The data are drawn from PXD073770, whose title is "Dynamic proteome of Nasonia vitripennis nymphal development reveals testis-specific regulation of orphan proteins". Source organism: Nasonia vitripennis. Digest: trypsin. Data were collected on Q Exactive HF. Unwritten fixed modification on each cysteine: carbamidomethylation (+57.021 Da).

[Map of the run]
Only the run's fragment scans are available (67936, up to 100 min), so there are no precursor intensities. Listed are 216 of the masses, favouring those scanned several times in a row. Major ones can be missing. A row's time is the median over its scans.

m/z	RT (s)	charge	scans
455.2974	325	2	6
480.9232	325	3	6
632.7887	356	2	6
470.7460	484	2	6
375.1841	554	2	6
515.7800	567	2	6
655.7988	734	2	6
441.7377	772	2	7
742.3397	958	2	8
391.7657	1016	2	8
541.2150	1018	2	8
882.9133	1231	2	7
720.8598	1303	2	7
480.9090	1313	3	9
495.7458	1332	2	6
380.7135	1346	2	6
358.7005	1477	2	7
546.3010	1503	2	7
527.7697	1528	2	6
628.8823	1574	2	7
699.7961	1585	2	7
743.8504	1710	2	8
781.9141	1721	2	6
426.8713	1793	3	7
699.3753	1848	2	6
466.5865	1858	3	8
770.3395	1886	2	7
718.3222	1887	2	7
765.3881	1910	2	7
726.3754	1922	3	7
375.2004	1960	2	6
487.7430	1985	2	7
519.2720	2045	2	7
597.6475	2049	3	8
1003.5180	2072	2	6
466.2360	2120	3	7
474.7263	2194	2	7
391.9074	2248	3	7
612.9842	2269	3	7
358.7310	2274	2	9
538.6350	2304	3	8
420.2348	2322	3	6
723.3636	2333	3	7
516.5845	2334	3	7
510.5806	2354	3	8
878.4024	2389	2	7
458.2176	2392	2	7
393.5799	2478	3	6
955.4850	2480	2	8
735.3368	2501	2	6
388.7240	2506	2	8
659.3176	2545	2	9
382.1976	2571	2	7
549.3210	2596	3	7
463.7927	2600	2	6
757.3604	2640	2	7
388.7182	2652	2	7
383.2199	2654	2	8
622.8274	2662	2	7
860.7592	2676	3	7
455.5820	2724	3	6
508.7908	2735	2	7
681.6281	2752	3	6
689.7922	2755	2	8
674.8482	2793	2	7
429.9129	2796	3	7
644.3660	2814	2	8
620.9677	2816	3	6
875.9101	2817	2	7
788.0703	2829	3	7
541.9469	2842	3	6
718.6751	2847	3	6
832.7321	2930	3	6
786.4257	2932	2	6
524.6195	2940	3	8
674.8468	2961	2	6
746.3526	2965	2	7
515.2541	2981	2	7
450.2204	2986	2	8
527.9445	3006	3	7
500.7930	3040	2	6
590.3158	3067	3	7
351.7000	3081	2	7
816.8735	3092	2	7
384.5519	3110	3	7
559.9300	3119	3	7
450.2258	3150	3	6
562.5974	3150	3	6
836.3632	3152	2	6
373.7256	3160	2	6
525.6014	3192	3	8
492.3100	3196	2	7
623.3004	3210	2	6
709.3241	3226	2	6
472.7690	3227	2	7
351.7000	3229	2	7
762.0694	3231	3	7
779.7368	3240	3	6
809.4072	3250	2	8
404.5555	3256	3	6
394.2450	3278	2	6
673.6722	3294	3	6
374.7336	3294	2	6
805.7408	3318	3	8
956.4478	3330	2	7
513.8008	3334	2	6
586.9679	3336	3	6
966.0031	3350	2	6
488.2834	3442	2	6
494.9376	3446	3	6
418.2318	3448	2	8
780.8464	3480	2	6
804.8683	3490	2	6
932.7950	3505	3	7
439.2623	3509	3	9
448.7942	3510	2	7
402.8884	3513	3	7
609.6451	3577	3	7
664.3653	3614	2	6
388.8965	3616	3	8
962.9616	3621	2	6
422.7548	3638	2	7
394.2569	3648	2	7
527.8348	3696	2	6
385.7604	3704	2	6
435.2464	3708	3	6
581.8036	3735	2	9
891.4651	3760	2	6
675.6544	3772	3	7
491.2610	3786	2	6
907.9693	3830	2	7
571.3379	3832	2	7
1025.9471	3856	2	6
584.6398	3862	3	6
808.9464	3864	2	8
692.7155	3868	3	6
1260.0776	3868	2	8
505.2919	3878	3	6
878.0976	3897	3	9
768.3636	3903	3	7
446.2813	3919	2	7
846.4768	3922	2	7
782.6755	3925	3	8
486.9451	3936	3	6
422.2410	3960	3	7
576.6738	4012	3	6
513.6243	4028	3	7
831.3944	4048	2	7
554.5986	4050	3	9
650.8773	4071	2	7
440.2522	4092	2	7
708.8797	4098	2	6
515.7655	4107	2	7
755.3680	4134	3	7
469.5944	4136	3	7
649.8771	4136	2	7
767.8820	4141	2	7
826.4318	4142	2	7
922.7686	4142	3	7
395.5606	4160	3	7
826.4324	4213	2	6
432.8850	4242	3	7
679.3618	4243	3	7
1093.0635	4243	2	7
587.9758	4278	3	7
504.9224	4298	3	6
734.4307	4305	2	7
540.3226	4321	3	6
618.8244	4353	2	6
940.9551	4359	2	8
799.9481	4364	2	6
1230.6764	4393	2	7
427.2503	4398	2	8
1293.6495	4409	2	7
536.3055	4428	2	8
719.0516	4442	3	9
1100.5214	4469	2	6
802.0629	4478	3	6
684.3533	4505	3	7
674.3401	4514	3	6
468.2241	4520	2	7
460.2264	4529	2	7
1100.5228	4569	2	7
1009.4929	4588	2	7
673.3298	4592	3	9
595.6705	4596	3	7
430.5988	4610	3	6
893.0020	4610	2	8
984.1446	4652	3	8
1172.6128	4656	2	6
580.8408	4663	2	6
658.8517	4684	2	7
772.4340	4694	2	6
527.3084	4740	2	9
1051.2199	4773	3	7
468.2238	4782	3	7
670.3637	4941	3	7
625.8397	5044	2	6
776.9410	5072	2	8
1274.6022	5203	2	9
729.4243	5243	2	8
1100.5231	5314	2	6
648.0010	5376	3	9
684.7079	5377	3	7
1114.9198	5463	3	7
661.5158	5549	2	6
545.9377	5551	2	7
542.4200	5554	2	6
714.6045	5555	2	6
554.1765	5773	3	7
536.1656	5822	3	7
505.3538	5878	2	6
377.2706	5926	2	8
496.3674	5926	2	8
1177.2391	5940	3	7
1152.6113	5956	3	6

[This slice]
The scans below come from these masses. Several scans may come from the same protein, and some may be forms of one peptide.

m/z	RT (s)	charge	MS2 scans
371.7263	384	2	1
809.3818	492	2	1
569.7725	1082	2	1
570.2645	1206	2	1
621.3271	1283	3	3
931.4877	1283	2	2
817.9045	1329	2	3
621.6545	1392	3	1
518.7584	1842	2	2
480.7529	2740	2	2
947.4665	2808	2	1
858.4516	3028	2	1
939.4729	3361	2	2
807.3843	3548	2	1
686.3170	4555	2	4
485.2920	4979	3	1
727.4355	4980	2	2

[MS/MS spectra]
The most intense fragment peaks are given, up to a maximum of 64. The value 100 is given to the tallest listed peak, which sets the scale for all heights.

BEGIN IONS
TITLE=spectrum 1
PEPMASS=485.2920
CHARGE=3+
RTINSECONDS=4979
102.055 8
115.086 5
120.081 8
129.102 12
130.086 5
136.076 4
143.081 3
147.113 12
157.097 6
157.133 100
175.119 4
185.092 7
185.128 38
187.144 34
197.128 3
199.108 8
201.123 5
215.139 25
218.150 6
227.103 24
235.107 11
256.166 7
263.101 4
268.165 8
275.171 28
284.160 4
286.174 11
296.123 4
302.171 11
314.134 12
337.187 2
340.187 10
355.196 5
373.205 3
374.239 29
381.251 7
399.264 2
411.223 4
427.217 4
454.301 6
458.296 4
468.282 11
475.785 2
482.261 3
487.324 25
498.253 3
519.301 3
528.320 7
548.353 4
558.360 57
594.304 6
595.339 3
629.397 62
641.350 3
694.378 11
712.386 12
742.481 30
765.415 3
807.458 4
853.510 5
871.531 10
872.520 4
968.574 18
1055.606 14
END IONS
Top candidate: AITLSPELAALVGAK
Assignment confidence: 99%
Marked peaks: y1 (147.113), y2 (218.150), y3 (275.171), y4 (374.239), y5 (487.324), y6 (558.360), y7 (629.397), y8 (742.481), y9 (871.531), y10 (968.574), y11 (1055.606), b2 (185.128), b3 (286.174), b4 (399.264), b7 (712.386), y1-H2O (129.102), y1-NH3 (130.086), y2-NH3 (201.123), y9-H2O (853.510), y10-H2O(2+) (475.785), y11-H2O(2+) (519.301), b3-H2O (268.165), b4-H2O (381.251), b5-H2O (468.282), b7-H2O (694.378), b8-H2O (807.458), a2 (157.133), internal AA-CO (115.086), internal AA (143.081), internal VG (157.097), internal SP (185.092), internal IT-CO (187.144), internal IT-H2O (197.128), internal PE-CO (199.108), internal IT (215.139), internal PE (227.103), internal LAA (256.166), internal TLS-H2O (284.160), internal SPE-H2O (296.123), internal TLS (302.171), internal SPE (314.134), internal PEL (340.187), internal PELA (411.223), internal LSPE (427.217), internal PELAA (482.261), immonium E (102.055)

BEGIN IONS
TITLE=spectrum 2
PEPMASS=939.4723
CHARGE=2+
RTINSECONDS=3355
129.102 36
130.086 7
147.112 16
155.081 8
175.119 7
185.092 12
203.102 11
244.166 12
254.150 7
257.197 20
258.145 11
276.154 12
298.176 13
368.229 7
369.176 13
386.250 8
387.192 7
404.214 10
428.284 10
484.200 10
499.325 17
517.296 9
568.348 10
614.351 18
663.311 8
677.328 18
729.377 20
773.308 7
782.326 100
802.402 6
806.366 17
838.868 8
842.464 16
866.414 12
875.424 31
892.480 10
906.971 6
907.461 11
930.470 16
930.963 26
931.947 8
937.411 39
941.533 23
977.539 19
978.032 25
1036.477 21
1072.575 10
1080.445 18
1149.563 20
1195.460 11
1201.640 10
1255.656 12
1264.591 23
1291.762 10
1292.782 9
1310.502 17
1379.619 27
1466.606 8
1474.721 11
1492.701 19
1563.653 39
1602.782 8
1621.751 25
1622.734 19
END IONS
Top candidate: KKEIDDLVMECLQEK
Assignment confidence: 99%
Marked peaks: y1 (147.112), y2 (276.154), y3 (404.214), y4 (517.296), y5 (677.328), y6 (806.366), y7 (937.411), y8 (1036.477), y9 (1149.563), y10 (1264.591), y11 (1379.619), y12 (1492.701), y13 (1621.751), y14(2+) (875.424), b2 (257.197), b4 (499.325), b5 (614.351), b6 (729.377), b7 (842.464), b8 (941.533), b9 (1072.575), b12 (1474.721), b13 (1602.782), b14(2+) (866.414), y1-H2O (129.102), y1-NH3 (130.086), y2-H2O (258.145), y3-NH3 (387.192), b3-H2O (368.229), precursor-H2O(2+) (930.470), precursor-NH3(2+) (930.963)

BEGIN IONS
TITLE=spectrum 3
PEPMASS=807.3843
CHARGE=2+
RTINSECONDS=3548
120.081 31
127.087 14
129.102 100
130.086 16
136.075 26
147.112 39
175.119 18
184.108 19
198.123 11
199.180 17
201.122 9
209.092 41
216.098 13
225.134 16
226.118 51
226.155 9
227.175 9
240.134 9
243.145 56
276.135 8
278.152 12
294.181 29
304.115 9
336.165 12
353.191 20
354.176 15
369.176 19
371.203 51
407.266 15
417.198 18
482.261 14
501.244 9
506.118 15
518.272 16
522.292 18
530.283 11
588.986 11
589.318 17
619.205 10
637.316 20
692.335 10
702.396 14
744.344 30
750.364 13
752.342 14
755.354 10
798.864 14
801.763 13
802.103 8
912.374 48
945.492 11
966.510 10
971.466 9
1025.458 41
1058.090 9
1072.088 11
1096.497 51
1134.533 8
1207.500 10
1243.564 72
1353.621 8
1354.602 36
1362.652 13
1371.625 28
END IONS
Top candidate: NKQFAICDDDLFK
Assignment confidence: 99%
Marked peaks: y1 (147.112), y2 (294.181), y3 (407.266), y4 (522.292), y5 (637.316), y6 (752.342), y7 (912.374), y8 (1025.458), y9 (1096.497), y10 (1243.564), y11 (1371.625), y12(2+) (750.364), b2 (243.145), b3 (371.203), b4 (518.272), b6 (702.396), b10 (1207.500), y1-H2O (129.102), y1-NH3 (130.086), y11-H2O (1353.621), y11-NH3 (1354.602), b2-H2O (225.134), b2-NH3 (226.118), b3-H2O (353.191), b3-NH3 (354.176), b4-NH3 (501.244), precursor-NH3(2+) (798.864), internal QF (276.135), internal CDDD (506.118), immonium F (120.081)

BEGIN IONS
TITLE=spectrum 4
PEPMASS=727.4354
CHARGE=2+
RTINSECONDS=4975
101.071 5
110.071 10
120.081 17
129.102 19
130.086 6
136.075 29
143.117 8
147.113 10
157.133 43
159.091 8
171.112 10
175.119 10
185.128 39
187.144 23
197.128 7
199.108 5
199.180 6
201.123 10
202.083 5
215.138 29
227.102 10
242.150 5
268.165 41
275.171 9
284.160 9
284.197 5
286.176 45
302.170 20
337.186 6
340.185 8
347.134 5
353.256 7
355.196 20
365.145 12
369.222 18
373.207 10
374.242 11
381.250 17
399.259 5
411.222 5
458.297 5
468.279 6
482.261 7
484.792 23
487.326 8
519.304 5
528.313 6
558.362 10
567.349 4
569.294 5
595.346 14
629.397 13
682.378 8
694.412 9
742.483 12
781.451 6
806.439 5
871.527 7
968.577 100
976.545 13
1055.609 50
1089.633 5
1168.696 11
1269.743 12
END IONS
Same neutral mass as scan 1, in a different charge state and at about the same time. Recurring here: scan 1's y4, y5, y6, y7, y8, y9, y10 and y11.
Top candidate: AITLSPELAALVGAK
Assignment confidence: 99%
Marked peaks: y1 (147.113), y3 (275.171), y4 (374.242), y5 (487.326), y6 (558.362), y7 (629.397), y8 (742.483), y9 (871.527), y10 (968.577), y10(2+) (484.792), y11 (1055.609), y11(2+) (528.313), y12 (1168.696), y13 (1269.743), b2 (185.128), b3 (286.176), b4 (399.259), y1-H2O (129.102), y1-NH3 (130.086), y2-NH3 (201.123), y11-H2O(2+) (519.304), b3-H2O (268.165), b4-H2O (381.250), b5-H2O (468.279), a2 (157.133), internal IT-CO (187.144), internal IT-H2O (197.128), internal PE-CO (199.108), internal IT (215.138), internal PE (227.102), internal TLS-H2O (284.160), internal ALV (284.197), internal TLS (302.170), internal PEL (340.185), internal PELA (411.222), internal PELAA (482.261), internal PELAAL (595.346)
Likely also present: NSYLGLDVFGQLK, charge 2, m/z 727.39; its peaks: b2 (202.083), b3 (365.145), y7 (806.439), y9 (976.545), y10 (1089.633)

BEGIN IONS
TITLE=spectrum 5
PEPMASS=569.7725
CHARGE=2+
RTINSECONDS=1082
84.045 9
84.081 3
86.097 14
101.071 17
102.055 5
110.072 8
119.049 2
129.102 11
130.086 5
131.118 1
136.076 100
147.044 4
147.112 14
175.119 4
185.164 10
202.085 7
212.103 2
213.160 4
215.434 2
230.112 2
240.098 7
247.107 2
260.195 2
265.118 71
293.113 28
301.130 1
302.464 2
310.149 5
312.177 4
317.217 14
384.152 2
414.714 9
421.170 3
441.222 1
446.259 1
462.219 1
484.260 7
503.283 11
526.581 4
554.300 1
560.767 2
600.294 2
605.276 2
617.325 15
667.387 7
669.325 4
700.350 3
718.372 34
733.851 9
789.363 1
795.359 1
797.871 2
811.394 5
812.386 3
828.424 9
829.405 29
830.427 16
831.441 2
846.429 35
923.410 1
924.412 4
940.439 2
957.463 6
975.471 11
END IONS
Top candidate: YEQTNGEGLK
Assignment confidence: 99%
Marked peaks: y1 (147.112), y2 (260.195), y3 (317.217), y4 (446.259), y5 (503.283), y6 (617.325), y7 (718.372), y8 (846.429), y9 (975.471), b2 (293.113), b3 (421.170), y1-H2O (129.102), y1-NH3 (130.086), y6-NH3 (600.294), y8-H2O (828.424), y8-NH3 (829.405), y8-H2O(2+) (414.714), y9-H2O (957.463), a2 (265.118), precursor-H2O(2+) (560.767), internal QT-H2O (212.103), internal QT (230.112), immonium E-H2O (84.045), immonium K-NH3 (84.081), immonium L/I (86.097), immonium Q (101.071), immonium E (102.055), immonium Y (136.076)

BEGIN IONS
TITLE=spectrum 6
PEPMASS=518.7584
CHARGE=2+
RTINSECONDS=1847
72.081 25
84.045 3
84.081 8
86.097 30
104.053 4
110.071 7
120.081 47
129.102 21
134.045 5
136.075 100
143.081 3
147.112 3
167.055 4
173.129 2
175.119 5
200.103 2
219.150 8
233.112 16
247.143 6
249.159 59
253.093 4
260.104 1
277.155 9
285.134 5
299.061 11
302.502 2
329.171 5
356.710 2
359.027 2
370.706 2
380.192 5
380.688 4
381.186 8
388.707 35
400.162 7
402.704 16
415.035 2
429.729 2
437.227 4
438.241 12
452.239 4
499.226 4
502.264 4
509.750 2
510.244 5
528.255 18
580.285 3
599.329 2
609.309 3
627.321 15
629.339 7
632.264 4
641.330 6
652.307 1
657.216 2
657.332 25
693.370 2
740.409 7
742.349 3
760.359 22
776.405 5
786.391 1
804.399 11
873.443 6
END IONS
Top candidate: YLKDHFVD
Assignment confidence: 99%
Marked peaks: y1 (134.045), y2 (233.112), y5 (632.264), y6 (760.359), y7 (873.443), y7(2+) (437.227), b2 (277.155), b5 (657.332), b5(2+) (329.171), b6 (804.399), b6(2+) (402.704), b7(2+) (452.239), y4-H2O (499.226), y6-H2O (742.349), b4-H2O (502.264), b6-H2O (786.391), a2 (249.159), a5 (629.339), a6 (776.405), precursor-H2O(2+) (509.750), precursor-NH3(2+) (510.244), internal FV-CO (219.150), internal FV (247.143), internal DH (253.093), internal HF (285.134), internal KDH (381.186), internal DHF (400.162), internal KDHF (528.255), immonium V (72.081), immonium K-NH3 (84.081), immonium L/I (86.097), immonium H (110.071), immonium F (120.081), immonium Y (136.075)

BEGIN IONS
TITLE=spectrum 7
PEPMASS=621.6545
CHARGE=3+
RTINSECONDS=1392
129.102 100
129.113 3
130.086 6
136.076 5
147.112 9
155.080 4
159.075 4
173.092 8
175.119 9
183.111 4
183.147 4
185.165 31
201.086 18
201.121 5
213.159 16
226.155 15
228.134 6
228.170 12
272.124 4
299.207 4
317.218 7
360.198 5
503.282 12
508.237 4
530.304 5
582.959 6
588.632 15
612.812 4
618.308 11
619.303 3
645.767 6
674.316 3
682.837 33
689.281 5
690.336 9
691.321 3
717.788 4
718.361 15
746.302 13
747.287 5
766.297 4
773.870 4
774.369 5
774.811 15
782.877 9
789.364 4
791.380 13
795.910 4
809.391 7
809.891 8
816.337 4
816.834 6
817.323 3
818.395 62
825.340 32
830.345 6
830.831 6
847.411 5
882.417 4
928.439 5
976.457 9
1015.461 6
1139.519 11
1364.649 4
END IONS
Against scan 5, the neutral mass is about 724.41 Da heavier. The peaks in common include scan 5's y1, y3 and y5.
Top candidate: VKAEAPKYEQTN[+0.9840]GEGLK
Assignment confidence: 99%
Marked peaks: y1 (147.112), y3 (317.218), y5 (503.282), y6 (618.308), y8 (847.411), y9 (976.457), y10 (1139.519), y12(2+) (682.837), y13(2+) (718.361), y14(2+) (782.877), y15(2+) (818.395), y16(3+) (588.632), b2 (228.170), b3 (299.207), b14(2+) (773.870), y1-H2O (129.102), y1-NH3 (130.086), y14-NH3(2+) (774.369), y15-H2O(2+) (809.391), internal AEA (272.124), immonium Y (136.076), y15-H2O(2+) iso1 (809.891)

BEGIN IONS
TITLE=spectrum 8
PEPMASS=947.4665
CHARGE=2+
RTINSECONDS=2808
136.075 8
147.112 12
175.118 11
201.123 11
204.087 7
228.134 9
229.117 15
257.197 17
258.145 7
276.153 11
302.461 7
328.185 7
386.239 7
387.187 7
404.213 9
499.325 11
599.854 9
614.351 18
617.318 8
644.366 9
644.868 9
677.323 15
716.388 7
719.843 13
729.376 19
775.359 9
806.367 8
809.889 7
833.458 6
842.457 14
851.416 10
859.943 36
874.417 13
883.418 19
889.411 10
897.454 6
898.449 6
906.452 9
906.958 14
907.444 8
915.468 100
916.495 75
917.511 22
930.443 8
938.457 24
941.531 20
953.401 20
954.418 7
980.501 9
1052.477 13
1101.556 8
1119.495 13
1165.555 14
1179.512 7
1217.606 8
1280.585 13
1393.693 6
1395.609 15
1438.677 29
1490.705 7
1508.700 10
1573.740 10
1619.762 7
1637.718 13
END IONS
Against scan 2, the neutral mass is about 15.99 Da heavier. Shared peaks include that scan's b6, b7, b8, y1, y2, y3, y5 and y6. Moved by the same mass, divided by the ion's charge: that scan's b12 to 1490.705, b14(2+) to 874.417, y7 to 953.401, y8 to 1052.477, y9 to 1165.555.
Top candidate: KKEIDDLVM[+15.9949]ECLQEK
Assignment confidence: 99%
Marked peaks: y1 (147.112), y2 (276.153), y3 (404.213), y5 (677.323), y6 (806.367), y7 (953.401), y8 (1052.477), y9 (1165.555), y10 (1280.585), y11 (1395.609), y12 (1508.700), y13 (1637.718), y14(2+) (883.418), b2 (257.197), b3 (386.239), b4 (499.325), b5 (614.351), b6 (729.376), b7 (842.457), b8 (941.531), b10 (1217.606), b12 (1490.705), b13(2+) (809.889), b14(2+) (874.417), y2-H2O (258.145), y3-NH3 (387.187), y7-CH4SO (889.411), y9-CH4SO (1101.556), y13-CH4SO (1573.740), y14-CH4SO(2+) (851.416), precursor-CH4SO(2+) (915.468), precursor-H2O(2+) (938.457), internal DLV (328.185)

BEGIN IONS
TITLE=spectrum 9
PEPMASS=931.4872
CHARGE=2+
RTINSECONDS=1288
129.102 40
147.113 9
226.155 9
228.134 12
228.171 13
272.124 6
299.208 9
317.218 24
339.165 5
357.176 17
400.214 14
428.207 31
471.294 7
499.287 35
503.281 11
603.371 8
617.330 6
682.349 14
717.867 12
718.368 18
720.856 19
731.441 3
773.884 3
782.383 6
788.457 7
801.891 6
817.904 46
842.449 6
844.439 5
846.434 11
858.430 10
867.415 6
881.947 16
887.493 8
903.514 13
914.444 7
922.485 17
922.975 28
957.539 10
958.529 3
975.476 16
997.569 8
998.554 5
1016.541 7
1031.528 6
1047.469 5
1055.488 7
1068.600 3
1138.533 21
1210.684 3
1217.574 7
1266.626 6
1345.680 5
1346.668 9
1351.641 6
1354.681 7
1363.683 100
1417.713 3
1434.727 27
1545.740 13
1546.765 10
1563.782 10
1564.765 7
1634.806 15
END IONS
Against scan 7, the neutral mass is about 0.98 Da lighter. Shared peaks include scan 7's b2, b3, y1, y3 and y5. Shifted by that mass, divided by the ion's charge: scan 7's y6 to 617.330, y8 to 846.434, y9 to 975.476, y10 to 1138.533, y12(2+) to 682.349.
Top candidate: VKAEAPKYEQTNGEGLK
Assignment confidence: 99%
Marked peaks: y1 (147.113), y3 (317.218), y5 (503.281), y6 (617.330), y7 (718.368), y8 (846.434), y9 (975.476), y10 (1138.533), y11 (1266.626), y12 (1363.683), y12(2+) (682.349), y13 (1434.727), y13(2+) (717.867), y14 (1563.782), y14(2+) (782.383), y15 (1634.806), y15(2+) (817.904), y16(2+) (881.947), b2 (228.171), b3 (299.208), b5 (499.287), b8 (887.493), b9 (1016.541), b14 (1545.740), b15(2+) (801.891), b16(2+) (858.430), y1-H2O (129.102), y12-H2O (1345.680), y12-NH3 (1346.668), y13-NH3 (1417.713), y14-NH3 (1546.765), y14-NH3(2+) (773.884), a5 (471.294), precursor-H2O(2+) (922.485), precursor-NH3(2+) (922.975), internal PK (226.155), internal AEA (272.124), internal GEGL (357.176)

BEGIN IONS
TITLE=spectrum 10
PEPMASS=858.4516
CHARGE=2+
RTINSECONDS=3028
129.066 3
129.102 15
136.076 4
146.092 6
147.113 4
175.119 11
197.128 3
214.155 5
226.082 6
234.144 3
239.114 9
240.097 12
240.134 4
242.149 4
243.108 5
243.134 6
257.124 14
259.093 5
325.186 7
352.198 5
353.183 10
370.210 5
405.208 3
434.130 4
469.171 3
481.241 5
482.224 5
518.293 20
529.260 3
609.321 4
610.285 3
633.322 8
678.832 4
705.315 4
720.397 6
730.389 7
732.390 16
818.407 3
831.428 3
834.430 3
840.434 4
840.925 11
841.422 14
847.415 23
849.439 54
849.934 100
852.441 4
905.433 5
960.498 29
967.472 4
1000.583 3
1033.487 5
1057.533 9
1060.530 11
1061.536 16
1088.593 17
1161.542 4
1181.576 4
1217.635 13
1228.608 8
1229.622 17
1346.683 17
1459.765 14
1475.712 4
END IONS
Top candidate: QQIEEKLDVDLTER
Assignment confidence: 90%
Marked peaks: y1 (175.119), y3 (405.208), y4 (518.293), y5 (633.322), y6 (732.390), y7 (847.415), y8 (960.498), y9 (1088.593), y10 (1217.635), y10(2+) (609.321), y11 (1346.683), y12 (1459.765), y12(2+) (730.389), b2 (257.124), b3 (370.210), b2-H2O (239.114), b2-NH3 (240.097), b3-H2O (352.198), b3-NH3 (353.183), b4-H2O (481.241), b4-NH3 (482.224), b5-H2O (610.285), b7-NH3 (852.441), b8-NH3 (967.472), b10-NH3 (1181.576), precursor-H2O(2+) (849.439), precursor-NH3(2+) (849.934), internal IE (243.134), internal EE (259.093)
Likely also present: QISNLQQSISDAEQR, charge 2, m/z 858.93; its peaks: b2 (242.149), y6 (705.315), y8 (905.433), y9 (1033.487), y10 (1161.542), y13 (1475.712)

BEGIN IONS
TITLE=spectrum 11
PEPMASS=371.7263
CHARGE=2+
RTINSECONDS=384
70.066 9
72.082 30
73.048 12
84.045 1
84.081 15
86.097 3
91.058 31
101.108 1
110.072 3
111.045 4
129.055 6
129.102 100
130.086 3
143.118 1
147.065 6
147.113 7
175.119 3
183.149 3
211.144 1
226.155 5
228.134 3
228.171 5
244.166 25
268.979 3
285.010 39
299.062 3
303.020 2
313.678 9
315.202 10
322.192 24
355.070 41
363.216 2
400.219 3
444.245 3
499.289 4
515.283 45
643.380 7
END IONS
Against scan 9, this peptide measures about 1119.52 Da lighter. The peaks in common include scan 9's b2, b5 and y1. Moved by the same mass, divided by the ion's charge: that scan's y12 to 244.166 (y2 here), y13 to 315.202 (y3 here), y15 to 515.283 (y5 here), y16(2+) to 322.192 (y6(2+) here).
Top candidate: VKAEAPK
Assignment confidence: 99%
Marked peaks: y1 (147.113), y2 (244.166), y3 (315.202), y4 (444.245), y5 (515.283), y6 (643.380), y6(2+) (322.192), b2 (228.171), b5 (499.289), y1-H2O (129.102), y1-NH3 (130.086), y2-H2O (226.155), y6-NH3(2+) (313.678), b2-NH3 (211.144), precursor-NH3(2+) (363.216), internal KAEA (400.219), immonium P (70.066), immonium V (72.082), immonium E-H2O (84.045), immonium K-NH3 (84.081), immonium K (101.108)

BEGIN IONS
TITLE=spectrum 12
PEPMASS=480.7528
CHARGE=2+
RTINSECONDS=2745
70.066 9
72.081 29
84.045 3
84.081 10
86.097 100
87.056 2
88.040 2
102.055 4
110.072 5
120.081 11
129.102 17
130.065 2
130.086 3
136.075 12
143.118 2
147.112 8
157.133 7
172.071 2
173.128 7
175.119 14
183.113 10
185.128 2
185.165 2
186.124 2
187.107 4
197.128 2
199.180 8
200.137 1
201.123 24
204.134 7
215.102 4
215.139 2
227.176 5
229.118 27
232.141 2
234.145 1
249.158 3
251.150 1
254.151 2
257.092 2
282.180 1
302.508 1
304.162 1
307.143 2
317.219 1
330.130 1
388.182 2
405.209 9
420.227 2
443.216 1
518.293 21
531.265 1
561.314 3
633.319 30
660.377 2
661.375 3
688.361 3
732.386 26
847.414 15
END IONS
Against scan 10, this peptide measures about 755.40 Da lighter. Recurring here: scan 10's y1, y3, y4, y5, y6 and y7.
Top candidate: LDVDLTER
Assignment confidence: 99%
Marked peaks: y1 (175.119), y2 (304.162), y3 (405.209), y4 (518.293), y5 (633.319), y6 (732.386), y7 (847.414), b2 (229.118), b4 (443.216), y3-NH3 (388.182), a2 (201.123), internal DV-CO (187.107), internal LT-H2O (197.128), internal DV (215.102), internal LT (215.139), internal DVD (330.130), immonium V (72.081), immonium E-H2O (84.045), immonium L/I (86.097), immonium D (88.040), immonium E (102.055)

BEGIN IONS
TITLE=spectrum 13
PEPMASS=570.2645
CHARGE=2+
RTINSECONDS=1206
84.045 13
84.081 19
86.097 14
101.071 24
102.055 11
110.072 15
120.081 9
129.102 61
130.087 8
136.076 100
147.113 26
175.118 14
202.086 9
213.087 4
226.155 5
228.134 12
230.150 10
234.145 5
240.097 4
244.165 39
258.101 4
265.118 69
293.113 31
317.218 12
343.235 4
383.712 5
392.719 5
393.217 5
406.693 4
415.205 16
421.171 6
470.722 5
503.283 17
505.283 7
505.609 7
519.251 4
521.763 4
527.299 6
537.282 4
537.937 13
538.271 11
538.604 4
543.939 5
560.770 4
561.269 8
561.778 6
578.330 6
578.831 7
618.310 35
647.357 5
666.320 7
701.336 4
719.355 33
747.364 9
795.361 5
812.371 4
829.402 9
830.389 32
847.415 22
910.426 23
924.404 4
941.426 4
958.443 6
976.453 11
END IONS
Compared with scan 5, the neutral mass is about 0.98 Da heavier. The peaks in common include scan 5's b2, b3, y1, y3 and y5. Shifted by that mass: that scan's y6 to 618.310, y7 to 719.355, y8 to 847.415, y9 to 976.453.
Top candidate: YEQTN[+0.9840]GEGLK
Assignment confidence: 99%
Marked peaks: y1 (147.113), y3 (317.218), y5 (503.283), y6 (618.310), y7 (719.355), y8 (847.415), y9 (976.453), b2 (293.113), b3 (421.171), y1-H2O (129.102), y1-NH3 (130.087), y8-H2O (829.402), y8-NH3 (830.389), y8-H2O(2+) (415.205), y9-H2O (958.443), a2 (265.118), immonium E-H2O (84.045), immonium K-NH3 (84.081), immonium L/I (86.097), immonium Q (101.071), immonium E (102.055), immonium Y (136.076)

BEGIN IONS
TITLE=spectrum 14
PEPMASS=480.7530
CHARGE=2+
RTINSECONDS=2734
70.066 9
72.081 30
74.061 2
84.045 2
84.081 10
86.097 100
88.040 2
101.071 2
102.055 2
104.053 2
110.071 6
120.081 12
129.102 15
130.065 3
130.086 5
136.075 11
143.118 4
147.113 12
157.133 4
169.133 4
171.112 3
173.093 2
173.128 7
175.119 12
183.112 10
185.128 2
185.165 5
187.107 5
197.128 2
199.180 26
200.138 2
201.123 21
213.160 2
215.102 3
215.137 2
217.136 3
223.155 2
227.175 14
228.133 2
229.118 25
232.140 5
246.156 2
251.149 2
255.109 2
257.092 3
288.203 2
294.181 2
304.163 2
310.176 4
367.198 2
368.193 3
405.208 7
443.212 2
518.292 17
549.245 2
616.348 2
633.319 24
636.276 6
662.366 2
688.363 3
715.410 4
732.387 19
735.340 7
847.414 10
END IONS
Same precursor as scan 12 and at about the same time. Shared peaks include that scan's b4, y1, y2, y3, y4, y5, y6 and y7.
Top candidate: LDVDLTER
Assignment confidence: 99%
Marked peaks: y1 (175.119), y2 (304.163), y3 (405.208), y4 (518.292), y5 (633.319), y6 (732.387), y7 (847.414), b2 (229.118), b4 (443.212), b3-H2O (310.176), a2 (201.123), internal DV-CO (187.107), internal LT-H2O (197.128), internal DV (215.102), internal LT (215.137), immonium V (72.081), immonium T (74.061), immonium E-H2O (84.045), immonium L/I (86.097), immonium D (88.040), immonium E (102.055)

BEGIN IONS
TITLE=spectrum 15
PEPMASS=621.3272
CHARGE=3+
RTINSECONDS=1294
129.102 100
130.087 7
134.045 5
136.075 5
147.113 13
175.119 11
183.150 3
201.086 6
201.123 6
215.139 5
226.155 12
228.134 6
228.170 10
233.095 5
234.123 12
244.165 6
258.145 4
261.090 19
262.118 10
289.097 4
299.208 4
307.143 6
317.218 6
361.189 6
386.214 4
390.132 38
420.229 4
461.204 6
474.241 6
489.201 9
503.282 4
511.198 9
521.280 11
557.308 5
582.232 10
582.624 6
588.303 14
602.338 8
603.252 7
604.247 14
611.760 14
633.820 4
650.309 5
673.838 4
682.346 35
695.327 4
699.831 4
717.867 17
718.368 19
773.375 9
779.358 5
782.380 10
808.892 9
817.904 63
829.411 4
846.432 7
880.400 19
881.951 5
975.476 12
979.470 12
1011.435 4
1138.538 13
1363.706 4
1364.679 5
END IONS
The same neutral mass as scan 9, at another charge and at about the same time. The peaks in common include scan 9's y8, y9, y10, y12(2+), y13(2+), y14(2+), y15(2+) and y16(2+).
Top candidate: VKAEAPKYEQTNGEGLK
Assignment confidence: 99%
Marked peaks: y1 (147.113), y3 (317.218), y5 (503.282), y7 (718.368), y8 (846.432), y9 (975.476), y10 (1138.538), y11(2+) (633.820), y12(2+) (682.346), y13(2+) (717.867), y14(2+) (782.380), y15(2+) (817.904), y16(2+) (881.951), y16(3+) (588.303), b2 (228.170), b3 (299.208), b14(2+) (773.375), y1-H2O (129.102), y1-NH3 (130.087), y8-NH3 (829.411), y12-NH3(2+) (673.838), y15-H2O(2+) (808.892), immonium Y (136.075)

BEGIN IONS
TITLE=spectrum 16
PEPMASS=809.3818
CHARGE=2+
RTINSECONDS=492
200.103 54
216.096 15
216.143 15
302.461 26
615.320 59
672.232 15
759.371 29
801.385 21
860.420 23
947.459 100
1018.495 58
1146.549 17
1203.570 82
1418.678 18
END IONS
Top candidate: AQSQGQASTGSPSQQR
Assignment confidence: 99%
Marked peaks: y5 (615.320), y7 (759.371), y8 (860.420), y9 (947.459), y10 (1018.495), y11 (1146.549), y12 (1203.570), y14 (1418.678), b2 (200.103), internal QS (216.096)

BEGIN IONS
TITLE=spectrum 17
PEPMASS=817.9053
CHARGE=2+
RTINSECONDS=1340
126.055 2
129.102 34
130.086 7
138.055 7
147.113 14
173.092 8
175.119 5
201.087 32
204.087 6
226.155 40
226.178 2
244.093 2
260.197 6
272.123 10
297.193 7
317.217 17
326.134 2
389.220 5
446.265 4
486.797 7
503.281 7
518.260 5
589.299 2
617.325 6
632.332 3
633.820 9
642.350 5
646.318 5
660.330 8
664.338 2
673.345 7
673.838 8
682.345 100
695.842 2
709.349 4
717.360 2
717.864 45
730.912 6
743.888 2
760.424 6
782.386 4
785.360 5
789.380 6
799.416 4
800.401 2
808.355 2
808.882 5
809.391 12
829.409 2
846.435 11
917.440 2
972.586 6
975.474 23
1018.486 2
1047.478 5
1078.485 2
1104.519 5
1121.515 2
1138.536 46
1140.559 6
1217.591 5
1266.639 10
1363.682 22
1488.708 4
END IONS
Relative to scan 15, the neutral mass is about 227.16 Da lighter. Recurring here: that scan's y5, y8, y9, y10, y11(2+), y12(2+), y13(2+) and y14(2+).
Top candidate: AEAPKYEQTNGEGLK
Assignment confidence: 99%
Marked peaks: y1 (147.113), y2 (260.197), y3 (317.217), y4 (446.265), y5 (503.281), y6 (617.325), y8 (846.435), y9 (975.474), y10 (1138.536), y11 (1266.639), y11(2+) (633.820), y12 (1363.682), y12(2+) (682.345), y13(2+) (717.864), y14(2+) (782.386), b2 (201.087), b3 (272.123), b6 (660.330), b7 (789.380), b8 (917.440), b9 (1018.486), b14 (1488.708), y1-H2O (129.102), y1-NH3 (130.086), y8-NH3 (829.409), y10-NH3 (1121.515), y12-H2O(2+) (673.345), y12-NH3(2+) (673.838), y13-NH3(2+) (709.349), a2 (173.092), precursor-NH3(2+) (809.391), internal PK (226.155), internal GEG (244.093), internal APK (297.193), internal PKY (389.220), internal PKYE (518.260), internal PKYEQ (646.318)

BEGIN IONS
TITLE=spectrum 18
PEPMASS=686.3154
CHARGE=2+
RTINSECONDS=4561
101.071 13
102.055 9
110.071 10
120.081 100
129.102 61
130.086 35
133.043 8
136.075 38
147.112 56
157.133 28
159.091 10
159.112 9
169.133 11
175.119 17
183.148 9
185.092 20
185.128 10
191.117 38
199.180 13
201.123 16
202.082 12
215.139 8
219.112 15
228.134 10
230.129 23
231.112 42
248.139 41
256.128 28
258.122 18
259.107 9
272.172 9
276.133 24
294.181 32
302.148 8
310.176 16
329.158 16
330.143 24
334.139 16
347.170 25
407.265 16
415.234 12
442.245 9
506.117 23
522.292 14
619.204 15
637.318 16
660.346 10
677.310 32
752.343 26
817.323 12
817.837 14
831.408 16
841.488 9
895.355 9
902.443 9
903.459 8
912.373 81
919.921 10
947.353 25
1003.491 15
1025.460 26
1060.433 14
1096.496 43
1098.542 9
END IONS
Against scan 3, this peptide measures about 242.14 Da lighter. Recurring here: scan 3's y2, y3, y4, y5, y6, y7, y8 and y9. Shifted by that mass: that scan's b4 to 276.133 (b2 here).
Top candidate: QFAICDDDLFK
Assignment confidence: 99%
Marked peaks: y1 (147.112), y2 (294.181), y3 (407.265), y4 (522.292), y5 (637.318), y6 (752.343), y7 (912.373), y8 (1025.460), y9 (1096.496), b2 (276.133), b3 (347.170), y1-H2O (129.102), y1-NH3 (130.086), y7-NH3 (895.355), b2-H2O (258.122), b2-NH3 (259.107), b3-H2O (329.158), b3-NH3 (330.143), b4-H2O (442.245), b8-H2O (947.353), b9-H2O (1060.433), a1 (101.071), a2 (248.139), precursor-H2O(2+) (677.310), internal AI-CO (157.133), internal AI (185.128), internal FA-CO (191.117), internal FA (219.112), internal CDDD (506.117), immonium F (120.081), immonium C(cam) (133.043)

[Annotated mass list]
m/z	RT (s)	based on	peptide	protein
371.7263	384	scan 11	VKAEAPK	Uncharacterized protein (A0A7M6UDL5)
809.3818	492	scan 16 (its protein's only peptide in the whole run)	AQSQGQASTGSPSQQR	RGS domain-containing protein (A0A7M7QD41) (rests on one peptide)
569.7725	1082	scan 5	YEQTNGEGLK	Uncharacterized protein (A0A7M6UDL5)
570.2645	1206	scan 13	YEQTN[+0.9840]GEGLK	Uncharacterized protein (A0A7M6UDL5)
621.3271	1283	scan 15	VKAEAPKYEQTNGEGLK	Uncharacterized protein (A0A7M6UDL5)
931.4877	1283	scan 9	VKAEAPKYEQTNGEGLK	Uncharacterized protein (A0A7M6UDL5)
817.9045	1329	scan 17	AEAPKYEQTNGEGLK	Uncharacterized protein (A0A7M6UDL5)
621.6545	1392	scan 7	VKAEAPKYEQTN[+0.9840]GEGLK	Uncharacterized protein (A0A7M6UDL5)
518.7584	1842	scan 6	YLKDHFVD	Upstream activation factor subunit spp27 (A0A7M7GD48)
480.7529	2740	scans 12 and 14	LDVDLTER	Upstream activation factor subunit spp27 (A0A7M7GD48)
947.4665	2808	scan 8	KKEIDDLVM[+15.9949]ECLQEK	Upstream activation factor subunit spp27 (A0A7M7GD48)
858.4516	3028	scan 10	QQIEEKLDVDLTER	Upstream activation factor subunit spp27 (A0A7M7GD48)
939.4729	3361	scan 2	KKEIDDLVMECLQEK	Upstream activation factor subunit spp27 (A0A7M7GD48)
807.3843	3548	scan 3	NKQFAICDDDLFK	Upstream activation factor subunit spp27 (A0A7M7GD48)
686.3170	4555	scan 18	QFAICDDDLFK	Upstream activation factor subunit spp27 (A0A7M7GD48)
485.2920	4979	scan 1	AITLSPELAALVGAK	Upstream activation factor subunit spp27 (A0A7M7GD48)
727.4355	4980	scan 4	AITLSPELAALVGAK	Upstream activation factor subunit spp27 (A0A7M7GD48)

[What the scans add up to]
- Scans 1, 2, 3, 4, 6, 8, 10, 12, 14 and 18: 7 peptides of Upstream activation factor subunit spp27 (A0A7M7GD48). These scans cover residues 32-60, 192-206, 231-243 and 258-265 of its 265 residues.
- Scans 5, 7, 9, 11, 13, 15 and 17: 4 peptides of Uncharacterized protein (100114423, A0A7M6UDL5). These scans cover residues 187-203 of its 215 residues.